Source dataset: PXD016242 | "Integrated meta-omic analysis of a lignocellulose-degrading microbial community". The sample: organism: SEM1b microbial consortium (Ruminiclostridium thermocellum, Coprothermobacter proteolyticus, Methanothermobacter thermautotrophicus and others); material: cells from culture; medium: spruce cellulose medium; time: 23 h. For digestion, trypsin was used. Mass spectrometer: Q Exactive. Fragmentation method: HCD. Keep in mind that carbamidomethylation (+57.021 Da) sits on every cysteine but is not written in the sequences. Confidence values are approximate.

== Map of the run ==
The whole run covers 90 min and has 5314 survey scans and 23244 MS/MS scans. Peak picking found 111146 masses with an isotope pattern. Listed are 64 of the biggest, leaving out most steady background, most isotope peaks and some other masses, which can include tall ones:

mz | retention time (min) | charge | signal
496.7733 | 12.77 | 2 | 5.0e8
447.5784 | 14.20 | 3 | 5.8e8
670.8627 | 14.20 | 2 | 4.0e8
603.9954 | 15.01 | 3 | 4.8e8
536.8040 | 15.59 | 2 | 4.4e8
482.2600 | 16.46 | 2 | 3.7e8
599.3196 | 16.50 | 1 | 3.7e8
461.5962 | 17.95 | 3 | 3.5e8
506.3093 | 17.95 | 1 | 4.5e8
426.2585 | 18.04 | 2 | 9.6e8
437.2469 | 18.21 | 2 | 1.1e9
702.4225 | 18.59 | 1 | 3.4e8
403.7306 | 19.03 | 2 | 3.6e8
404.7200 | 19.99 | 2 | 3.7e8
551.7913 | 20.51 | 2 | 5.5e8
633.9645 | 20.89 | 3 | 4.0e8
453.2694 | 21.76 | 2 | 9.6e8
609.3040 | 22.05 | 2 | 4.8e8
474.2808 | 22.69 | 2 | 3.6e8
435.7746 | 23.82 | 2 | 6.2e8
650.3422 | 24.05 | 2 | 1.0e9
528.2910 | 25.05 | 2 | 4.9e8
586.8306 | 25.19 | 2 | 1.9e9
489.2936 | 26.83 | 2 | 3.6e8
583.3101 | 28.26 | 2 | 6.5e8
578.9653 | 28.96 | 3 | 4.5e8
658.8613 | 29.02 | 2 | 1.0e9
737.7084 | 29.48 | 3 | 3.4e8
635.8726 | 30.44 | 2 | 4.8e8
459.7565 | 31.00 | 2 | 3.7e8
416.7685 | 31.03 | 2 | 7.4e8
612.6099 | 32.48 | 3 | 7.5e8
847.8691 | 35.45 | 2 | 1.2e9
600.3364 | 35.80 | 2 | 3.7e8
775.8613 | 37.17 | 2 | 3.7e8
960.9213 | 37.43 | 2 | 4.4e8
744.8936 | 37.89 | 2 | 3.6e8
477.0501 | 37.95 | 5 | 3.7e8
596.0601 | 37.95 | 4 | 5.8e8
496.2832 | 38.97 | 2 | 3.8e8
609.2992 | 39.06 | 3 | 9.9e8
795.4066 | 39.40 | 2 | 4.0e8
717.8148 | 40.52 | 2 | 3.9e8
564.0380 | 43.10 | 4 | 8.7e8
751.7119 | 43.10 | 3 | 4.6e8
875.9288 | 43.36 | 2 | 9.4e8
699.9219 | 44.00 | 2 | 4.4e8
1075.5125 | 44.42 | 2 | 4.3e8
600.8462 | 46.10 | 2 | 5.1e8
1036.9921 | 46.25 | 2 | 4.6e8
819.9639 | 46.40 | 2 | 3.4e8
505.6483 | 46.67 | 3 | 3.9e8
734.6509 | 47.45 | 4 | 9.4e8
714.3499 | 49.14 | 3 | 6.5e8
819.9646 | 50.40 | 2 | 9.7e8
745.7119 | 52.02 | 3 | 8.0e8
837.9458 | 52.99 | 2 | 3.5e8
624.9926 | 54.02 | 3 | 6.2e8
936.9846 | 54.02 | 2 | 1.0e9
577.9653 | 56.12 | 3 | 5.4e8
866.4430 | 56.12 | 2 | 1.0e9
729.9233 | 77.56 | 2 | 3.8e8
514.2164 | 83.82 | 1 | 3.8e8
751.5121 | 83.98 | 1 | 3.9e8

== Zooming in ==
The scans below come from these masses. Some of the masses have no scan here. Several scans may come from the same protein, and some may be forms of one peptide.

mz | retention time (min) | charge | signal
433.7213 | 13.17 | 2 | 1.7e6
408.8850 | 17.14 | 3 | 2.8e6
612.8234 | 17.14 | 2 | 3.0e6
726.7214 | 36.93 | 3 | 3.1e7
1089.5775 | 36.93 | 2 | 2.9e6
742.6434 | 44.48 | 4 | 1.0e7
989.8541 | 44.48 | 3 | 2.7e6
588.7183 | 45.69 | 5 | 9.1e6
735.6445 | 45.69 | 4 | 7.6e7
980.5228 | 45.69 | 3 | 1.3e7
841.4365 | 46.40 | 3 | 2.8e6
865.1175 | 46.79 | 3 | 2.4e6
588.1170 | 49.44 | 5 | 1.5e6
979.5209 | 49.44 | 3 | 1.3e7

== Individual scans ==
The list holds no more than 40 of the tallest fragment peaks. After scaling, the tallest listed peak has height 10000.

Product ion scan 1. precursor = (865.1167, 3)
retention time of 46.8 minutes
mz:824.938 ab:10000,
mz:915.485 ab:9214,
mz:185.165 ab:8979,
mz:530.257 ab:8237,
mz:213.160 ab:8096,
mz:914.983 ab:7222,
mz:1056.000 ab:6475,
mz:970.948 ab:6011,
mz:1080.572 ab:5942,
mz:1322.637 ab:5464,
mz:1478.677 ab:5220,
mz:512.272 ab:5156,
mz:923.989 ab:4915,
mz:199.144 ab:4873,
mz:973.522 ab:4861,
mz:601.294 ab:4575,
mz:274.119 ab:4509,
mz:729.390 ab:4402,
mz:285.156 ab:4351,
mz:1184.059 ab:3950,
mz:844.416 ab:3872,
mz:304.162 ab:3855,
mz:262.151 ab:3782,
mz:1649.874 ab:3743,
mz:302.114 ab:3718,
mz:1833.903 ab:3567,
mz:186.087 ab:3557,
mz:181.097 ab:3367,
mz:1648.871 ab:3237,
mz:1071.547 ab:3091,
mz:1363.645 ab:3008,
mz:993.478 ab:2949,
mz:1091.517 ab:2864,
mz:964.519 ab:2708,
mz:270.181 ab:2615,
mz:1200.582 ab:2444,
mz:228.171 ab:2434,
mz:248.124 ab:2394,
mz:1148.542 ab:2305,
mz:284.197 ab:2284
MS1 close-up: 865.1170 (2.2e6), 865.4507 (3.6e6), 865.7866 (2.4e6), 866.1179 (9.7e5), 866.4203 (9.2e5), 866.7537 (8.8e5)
Candidate: VVKPFTDANPHITVEPTVVDWSAA - fairly high, 90%
Protein: Extracellular solute-binding protein family 1 (Cthe_1020, A3DE73, Acetivibrio thermocellus)
Fragment assignments:
  199.144 b2
  248.124 y3
  512.272 internal-PTVVD
  824.938 b15^2
  914.983 b17-18^2
  915.485 b17-18^2 M+1
  923.989 b17^2
  964.519 b18-18^2
  973.522 b18^2
  1080.572 b20^2
  1648.871 b15
  1649.874 b15 M+1

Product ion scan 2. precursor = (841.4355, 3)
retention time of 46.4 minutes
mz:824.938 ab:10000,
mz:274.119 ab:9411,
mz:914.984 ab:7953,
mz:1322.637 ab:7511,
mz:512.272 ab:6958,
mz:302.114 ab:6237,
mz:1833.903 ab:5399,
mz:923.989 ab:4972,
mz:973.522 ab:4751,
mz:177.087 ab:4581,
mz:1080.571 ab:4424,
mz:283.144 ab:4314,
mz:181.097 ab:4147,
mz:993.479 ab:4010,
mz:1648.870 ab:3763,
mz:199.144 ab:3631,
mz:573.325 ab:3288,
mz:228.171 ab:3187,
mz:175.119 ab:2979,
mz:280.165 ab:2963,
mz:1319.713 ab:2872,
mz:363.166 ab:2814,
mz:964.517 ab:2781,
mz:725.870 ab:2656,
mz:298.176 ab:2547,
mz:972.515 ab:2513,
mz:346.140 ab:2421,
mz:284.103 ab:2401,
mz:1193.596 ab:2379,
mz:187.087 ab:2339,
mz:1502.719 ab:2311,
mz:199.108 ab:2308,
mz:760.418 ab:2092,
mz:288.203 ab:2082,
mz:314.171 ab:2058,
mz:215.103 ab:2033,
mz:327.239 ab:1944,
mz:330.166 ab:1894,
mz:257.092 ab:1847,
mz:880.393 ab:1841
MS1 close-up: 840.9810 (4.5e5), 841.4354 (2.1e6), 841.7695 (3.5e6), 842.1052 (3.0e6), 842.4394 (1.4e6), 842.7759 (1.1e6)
Relative to scan 1, this peptide measures about 71.04 Da lighter. The peaks in common include that scan's b2, b15, b15^2, b17^2, b18^2 and b20^2. Moved by the same mass: that scan's y3 to 177.087 (y2 here).
Candidate: VVKPFTDANPHITVEPTVVDWSA - fairly high, 90%
Protein: Extracellular solute-binding protein family 1 (Cthe_1020, A3DE73, Acetivibrio thermocellus)
Fragment assignments:
  177.087 y2
  199.144 b2
  280.165 internal-PTV-18
  298.176 internal-PTV
  314.171 internal-VVD
  327.239 b3
  330.166 internal-TVE
  363.166 y3
  512.272 internal-PTVVD
  760.418 b14^2
  824.938 b15^2
  914.984 b17-18^2
  923.989 b17^2
  964.517 b18-18^2
  972.515 b9
  973.522 b18^2
  1080.571 b20^2
  1319.713 b12
  1648.870 b15

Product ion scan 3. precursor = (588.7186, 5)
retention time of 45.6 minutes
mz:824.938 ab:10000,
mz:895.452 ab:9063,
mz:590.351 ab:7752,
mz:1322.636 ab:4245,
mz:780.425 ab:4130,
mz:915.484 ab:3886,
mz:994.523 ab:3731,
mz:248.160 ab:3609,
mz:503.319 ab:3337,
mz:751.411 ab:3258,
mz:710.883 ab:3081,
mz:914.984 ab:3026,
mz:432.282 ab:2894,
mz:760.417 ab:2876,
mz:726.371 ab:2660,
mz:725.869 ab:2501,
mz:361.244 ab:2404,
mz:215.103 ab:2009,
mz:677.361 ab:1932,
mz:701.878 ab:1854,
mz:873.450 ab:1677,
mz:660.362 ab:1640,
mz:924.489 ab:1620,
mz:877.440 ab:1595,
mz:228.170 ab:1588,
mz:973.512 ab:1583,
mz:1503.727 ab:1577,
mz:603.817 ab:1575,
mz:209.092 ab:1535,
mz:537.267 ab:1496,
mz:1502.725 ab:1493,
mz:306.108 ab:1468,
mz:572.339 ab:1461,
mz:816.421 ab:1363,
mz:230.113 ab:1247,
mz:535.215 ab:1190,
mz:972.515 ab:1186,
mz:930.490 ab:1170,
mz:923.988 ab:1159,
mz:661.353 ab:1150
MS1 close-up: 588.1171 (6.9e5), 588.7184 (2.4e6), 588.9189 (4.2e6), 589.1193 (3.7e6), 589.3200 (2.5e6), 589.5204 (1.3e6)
Against scan 2, this peptide measures about 417.27 Da heavier. The peaks in common include scan 2's b9, b14^2, b15^2 and b17^2. Moved by the same mass: scan 2's y3 to 780.425 (y7 here).
Candidate: VVKPFTDANPHITVEPTVVDW(+3.99)SAALTK - fairly high, 90%
Protein: Extracellular solute-binding protein family 1 (Cthe_1020, A3DE73, Acetivibrio thermocellus)
Fragment assignments:
  215.103 internal-VD
  228.170 internal-VK
  230.113 internal-SAA
  248.160 y2
  306.108 internal-DW(+3.99)
  361.244 y3
  432.282 y4
  503.319 y5
  572.339 y6-18
  590.351 y6
  603.817 b11^2
  660.362 b12^2
  677.361 internal-PHITVE
  701.878 b13-18^2
  710.883 b13^2
  751.411 b14-18^2
  760.417 b14^2
  780.425 y7
  816.421 b15-17^2
  824.938 b15^2
  877.440 y8-18
  895.452 y8
  914.984 b17-18^2
  915.484 b17-18^2 M+1
  923.988 b17^2
  924.489 b17^2 M+1
  972.515 b9
  994.523 y9

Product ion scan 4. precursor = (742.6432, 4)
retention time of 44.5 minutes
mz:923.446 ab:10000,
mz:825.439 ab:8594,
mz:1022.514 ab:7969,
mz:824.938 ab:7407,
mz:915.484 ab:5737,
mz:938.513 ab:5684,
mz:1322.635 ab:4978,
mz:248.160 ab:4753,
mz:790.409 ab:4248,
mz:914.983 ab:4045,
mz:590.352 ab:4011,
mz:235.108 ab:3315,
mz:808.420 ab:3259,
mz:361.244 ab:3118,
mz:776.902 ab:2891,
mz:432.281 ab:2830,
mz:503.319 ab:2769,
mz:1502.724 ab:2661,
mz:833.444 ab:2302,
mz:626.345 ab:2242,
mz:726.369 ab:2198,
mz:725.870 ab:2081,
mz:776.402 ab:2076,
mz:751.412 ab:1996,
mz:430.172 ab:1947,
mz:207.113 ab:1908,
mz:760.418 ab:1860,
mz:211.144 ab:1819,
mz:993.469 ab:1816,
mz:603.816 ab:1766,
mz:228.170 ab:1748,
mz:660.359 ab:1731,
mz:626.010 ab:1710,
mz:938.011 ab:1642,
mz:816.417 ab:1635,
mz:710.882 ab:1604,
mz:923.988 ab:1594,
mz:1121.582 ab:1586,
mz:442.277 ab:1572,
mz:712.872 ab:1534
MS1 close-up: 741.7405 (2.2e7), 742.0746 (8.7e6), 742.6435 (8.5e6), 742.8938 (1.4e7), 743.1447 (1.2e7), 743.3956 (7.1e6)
Compared with scan 3, this peptide measures about 27.99 Da heavier. Shared peaks include that scan's b14^2, b15^2, b17^2, y2, y3, y4, y5 and y6. Shifted by that mass: scan 3's y7 to 808.420, y8 to 923.446, y9 to 1022.514.
Candidate: VVKPFTDANPHITVEPTVVDW(+31.99)SAALTK - fairly high, 90%
Protein: Extracellular solute-binding protein family 1 (Cthe_1020, A3DE73, Acetivibrio thermocellus)
Fragment assignments:
  228.170 internal-VK
  248.160 y2
  361.244 y3
  432.281 y4
  503.319 y5
  590.352 y6
  603.816 b11^2
  660.359 b12^2
  710.882 b13^2
  751.412 b14-18^2
  760.418 b14^2
  790.409 y7-18
  808.420 y7
  816.417 b15-17^2
  824.938 b15^2
  825.439 b15^2 M+1
  914.983 b17-18^2
  915.484 b17-18^2 M+1
  923.446 y8
  923.988 b17^2
  1022.514 y9
  1121.582 y10

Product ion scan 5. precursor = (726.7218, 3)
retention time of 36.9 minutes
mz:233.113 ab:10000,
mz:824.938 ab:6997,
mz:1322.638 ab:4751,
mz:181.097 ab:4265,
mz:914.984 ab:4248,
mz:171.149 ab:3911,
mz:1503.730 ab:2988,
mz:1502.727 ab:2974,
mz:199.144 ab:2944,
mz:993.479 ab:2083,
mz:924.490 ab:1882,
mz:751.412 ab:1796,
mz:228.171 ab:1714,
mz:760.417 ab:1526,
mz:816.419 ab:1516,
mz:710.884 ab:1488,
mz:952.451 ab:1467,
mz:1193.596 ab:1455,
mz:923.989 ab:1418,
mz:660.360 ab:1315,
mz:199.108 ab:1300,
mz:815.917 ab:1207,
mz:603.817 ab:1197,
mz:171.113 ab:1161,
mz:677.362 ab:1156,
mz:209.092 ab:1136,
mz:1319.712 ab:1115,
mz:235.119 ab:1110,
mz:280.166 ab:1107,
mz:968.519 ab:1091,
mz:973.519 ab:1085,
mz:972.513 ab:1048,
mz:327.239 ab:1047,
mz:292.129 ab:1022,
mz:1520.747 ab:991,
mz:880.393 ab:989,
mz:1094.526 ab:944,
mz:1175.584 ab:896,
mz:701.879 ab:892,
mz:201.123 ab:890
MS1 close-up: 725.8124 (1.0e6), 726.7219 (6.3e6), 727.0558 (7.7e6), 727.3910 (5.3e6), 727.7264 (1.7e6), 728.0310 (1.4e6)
Against scan 2, this peptide measures about 344.14 Da lighter. Recurring here: that scan's b2, b3, b9, b12, b14^2, b15^2, b17^2 and b18^2.
Candidate: VVKPFTDANPHITVEPTVVD - high, 99%
Protein: Extracellular solute-binding protein family 1 (Cthe_1020, A3DE73, Acetivibrio thermocellus)
Fragment assignments:
  171.113 internal-PT-28
  171.149 a2
  181.097 internal-PT-18
  199.108 internal-PT
  199.144 b2
  201.123 internal-TV
  228.171 internal-VK
  233.113 y2
  235.119 internal-PH
  327.239 b3
  603.817 b11^2
  660.360 b12^2
  677.362 internal-PHITVE
  701.879 b13-18^2
  710.884 b13^2
  751.412 b14-18^2
  760.417 b14^2
  816.419 b15-17^2
  824.938 b15^2
  914.984 b17-18^2
  923.989 b17^2
  924.490 b17^2 M+1
  972.513 b9
  973.519 b18^2
  1319.712 b12

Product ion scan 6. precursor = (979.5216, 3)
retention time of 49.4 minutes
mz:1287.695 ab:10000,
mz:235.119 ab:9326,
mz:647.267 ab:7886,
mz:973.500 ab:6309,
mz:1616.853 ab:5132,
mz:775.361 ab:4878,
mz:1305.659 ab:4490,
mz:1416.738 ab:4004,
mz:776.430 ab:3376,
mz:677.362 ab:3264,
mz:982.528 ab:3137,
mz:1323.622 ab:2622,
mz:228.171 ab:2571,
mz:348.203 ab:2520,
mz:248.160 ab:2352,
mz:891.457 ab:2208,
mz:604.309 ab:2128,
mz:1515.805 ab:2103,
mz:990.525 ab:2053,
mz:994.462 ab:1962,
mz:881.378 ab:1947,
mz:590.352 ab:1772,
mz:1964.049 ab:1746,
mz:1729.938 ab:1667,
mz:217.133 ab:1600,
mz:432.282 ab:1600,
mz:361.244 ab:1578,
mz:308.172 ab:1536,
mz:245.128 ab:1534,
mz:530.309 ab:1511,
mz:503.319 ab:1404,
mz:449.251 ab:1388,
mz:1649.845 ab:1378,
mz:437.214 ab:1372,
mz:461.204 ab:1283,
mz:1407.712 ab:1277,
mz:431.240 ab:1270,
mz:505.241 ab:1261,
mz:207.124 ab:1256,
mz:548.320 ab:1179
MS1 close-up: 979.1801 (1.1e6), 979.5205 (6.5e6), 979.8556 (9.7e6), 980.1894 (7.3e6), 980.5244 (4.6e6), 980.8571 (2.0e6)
Compared with scan 3, this peptide measures about 3.01 Da lighter. Recurring here: scan 3's y2, y3, y4, y5 and y6.
Candidate: VVKPFTDAN(+0.98)PHITVEPTVVDWSAALTK - fairly high, 90%
Protein: Extracellular solute-binding protein family 1 (Cthe_1020, A3DE73, Acetivibrio thermocellus)
Fragment assignments:
  207.124 internal-PH-28
  217.133 internal-PF-28
  228.171 internal-VK
  235.119 internal-PH
  245.128 internal-PF
  248.160 y2
  348.203 internal-PHI
  361.244 y3
  432.282 y4
  449.251 internal-PHIT
  461.204 internal-PFTD
  503.319 y5
  548.320 internal-PHITV
  590.352 y6
  604.309 b11^2
  647.267 internal-PFTDAN(+0.98)
  677.362 internal-PHITVE
  776.430 y7
  891.457 y8
  973.500 b9
  982.528 y18^2
  990.525 y9
  1287.695 y12
  1305.659 y24^2
  1416.738 y13
  1515.805 y14
  1616.853 y15
  1649.845 b15
  1729.938 y16
  1964.049 y18

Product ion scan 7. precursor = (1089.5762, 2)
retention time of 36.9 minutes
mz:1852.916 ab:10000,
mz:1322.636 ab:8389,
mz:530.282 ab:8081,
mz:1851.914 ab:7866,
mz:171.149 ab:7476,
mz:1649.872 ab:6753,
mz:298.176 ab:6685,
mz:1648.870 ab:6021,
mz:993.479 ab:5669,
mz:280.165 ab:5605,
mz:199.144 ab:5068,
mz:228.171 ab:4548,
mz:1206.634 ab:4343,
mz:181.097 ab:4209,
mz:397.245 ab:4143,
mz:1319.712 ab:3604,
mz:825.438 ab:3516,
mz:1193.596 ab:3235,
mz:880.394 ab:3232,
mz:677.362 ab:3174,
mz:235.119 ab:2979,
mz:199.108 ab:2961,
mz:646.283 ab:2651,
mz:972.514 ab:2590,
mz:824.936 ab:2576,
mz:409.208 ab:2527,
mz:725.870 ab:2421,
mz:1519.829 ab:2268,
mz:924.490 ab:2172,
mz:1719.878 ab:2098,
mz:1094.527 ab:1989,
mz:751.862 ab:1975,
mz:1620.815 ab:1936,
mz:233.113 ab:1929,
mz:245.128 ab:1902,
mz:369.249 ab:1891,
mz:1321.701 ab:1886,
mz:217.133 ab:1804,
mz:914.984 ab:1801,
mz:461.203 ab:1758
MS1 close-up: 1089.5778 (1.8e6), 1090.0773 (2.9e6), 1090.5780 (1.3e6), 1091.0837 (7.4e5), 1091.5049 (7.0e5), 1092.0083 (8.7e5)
Same neutral mass as scan 5, at another charge and at about the same time. Shared peaks include scan 5's b2, b9, b12, b15^2 and y2.
Candidate: VVKPFTDANPHITVEPTVVD - fairly high, 90%
Protein: Extracellular solute-binding protein family 1 (Cthe_1020, A3DE73, Acetivibrio thermocellus)
Fragment assignments:
  171.149 a2
  199.144 b2
  233.113 y2
  280.165 internal-PTV-18
  298.176 internal-PTV
  397.245 internal-PTVV
  461.203 internal-PFTD
  530.282 y5
  646.283 internal-PFTDAN
  677.362 internal-PHITVE
  824.936 b15^2
  825.438 b15^2 M+1
  914.984 b17-18^2
  972.514 b9
  1206.634 b11
  1319.712 b12
  1519.829 b14
  1648.870 b15
  1649.872 b15 M+1
  1851.914 y17
  1852.916 y17 M+1

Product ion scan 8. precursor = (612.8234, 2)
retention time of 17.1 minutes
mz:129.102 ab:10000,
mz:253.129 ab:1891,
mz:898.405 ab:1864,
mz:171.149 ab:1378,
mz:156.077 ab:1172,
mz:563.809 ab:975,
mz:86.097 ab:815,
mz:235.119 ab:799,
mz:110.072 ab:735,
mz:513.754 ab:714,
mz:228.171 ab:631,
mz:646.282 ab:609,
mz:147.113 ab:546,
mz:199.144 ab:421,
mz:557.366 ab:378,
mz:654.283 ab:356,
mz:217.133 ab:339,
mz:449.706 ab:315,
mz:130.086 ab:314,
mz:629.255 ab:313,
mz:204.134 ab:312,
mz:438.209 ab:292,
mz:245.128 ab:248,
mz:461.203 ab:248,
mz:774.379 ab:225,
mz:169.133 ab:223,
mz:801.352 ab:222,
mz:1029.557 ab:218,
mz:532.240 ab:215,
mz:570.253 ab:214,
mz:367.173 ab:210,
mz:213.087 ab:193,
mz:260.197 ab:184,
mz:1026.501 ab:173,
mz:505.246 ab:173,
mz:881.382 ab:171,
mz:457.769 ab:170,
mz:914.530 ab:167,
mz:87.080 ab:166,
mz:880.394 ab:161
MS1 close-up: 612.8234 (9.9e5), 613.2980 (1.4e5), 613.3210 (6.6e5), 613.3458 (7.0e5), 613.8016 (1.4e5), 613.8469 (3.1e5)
Candidate: VVKPFTDANPH - high, 99%
Protein: Extracellular solute-binding protein family 1 (Cthe_1020, A3DE73, Acetivibrio thermocellus)
Fragment assignments:
  110.072 imm(H)
  156.077 y1
  171.149 a2
  199.144 b2
  235.119 y2-18
  253.129 y2
  367.173 y3
  438.209 y4
  449.706 y8^2
  461.203 internal-PFTD
  513.754 y9^2
  532.240 internal-PFTDA
  646.282 internal-PFTDAN
  654.283 y6
  801.352 y7
  880.394 y8-18
  881.382 y8-17
  898.405 y8
  1026.501 y9

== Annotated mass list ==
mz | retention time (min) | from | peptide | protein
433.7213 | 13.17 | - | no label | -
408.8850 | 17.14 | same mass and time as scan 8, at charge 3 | VVKPFTDANPH | Extracellular solute-binding protein family 1 (A3DE73)
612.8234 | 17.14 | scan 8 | VVKPFTDANPH | Extracellular solute-binding protein family 1 (A3DE73)
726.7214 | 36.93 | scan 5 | VVKPFTDANPHITVEPTVVD | Extracellular solute-binding protein family 1 (A3DE73)
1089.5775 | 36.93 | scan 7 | VVKPFTDANPHITVEPTVVD | Extracellular solute-binding protein family 1 (A3DE73)
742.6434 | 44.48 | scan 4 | VVKPFTDANPHITVEPTVVDW(+31.99)SAALTK | Extracellular solute-binding protein family 1 (A3DE73)
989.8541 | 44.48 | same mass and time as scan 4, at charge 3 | VVKPFTDANPHITVEPTVVDW(+31.99)SAALTK | Extracellular solute-binding protein family 1 (A3DE73)
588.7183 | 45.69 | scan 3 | VVKPFTDANPHITVEPTVVDW(+3.99)SAALTK | Extracellular solute-binding protein family 1 (A3DE73)
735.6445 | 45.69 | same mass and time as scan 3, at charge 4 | VVKPFTDANPHITVEPTVVDW(+3.99)SAALTK | Extracellular solute-binding protein family 1 (A3DE73)
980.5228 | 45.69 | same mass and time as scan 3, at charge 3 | VVKPFTDANPHITVEPTVVDW(+3.99)SAALTK | Extracellular solute-binding protein family 1 (A3DE73)
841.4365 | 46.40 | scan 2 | VVKPFTDANPHITVEPTVVDWSA | Extracellular solute-binding protein family 1 (A3DE73)
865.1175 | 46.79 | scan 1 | VVKPFTDANPHITVEPTVVDWSAA | Extracellular solute-binding protein family 1 (A3DE73)
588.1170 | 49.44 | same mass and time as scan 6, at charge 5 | VVKPFTDAN(+0.98)PHITVEPTVVDWSAALTK | Extracellular solute-binding protein family 1 (A3DE73)
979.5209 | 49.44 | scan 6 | VVKPFTDAN(+0.98)PHITVEPTVVDWSAALTK | Extracellular solute-binding protein family 1 (A3DE73)

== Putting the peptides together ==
- Scans 1, 2, 3, 4, 5, 6, 7 and 8: 5 peptides of Extracellular solute-binding protein family 1 (Cthe_1020, A3DE73, Acetivibrio thermocellus). These scans cover residues 70-96 of its 459 residues.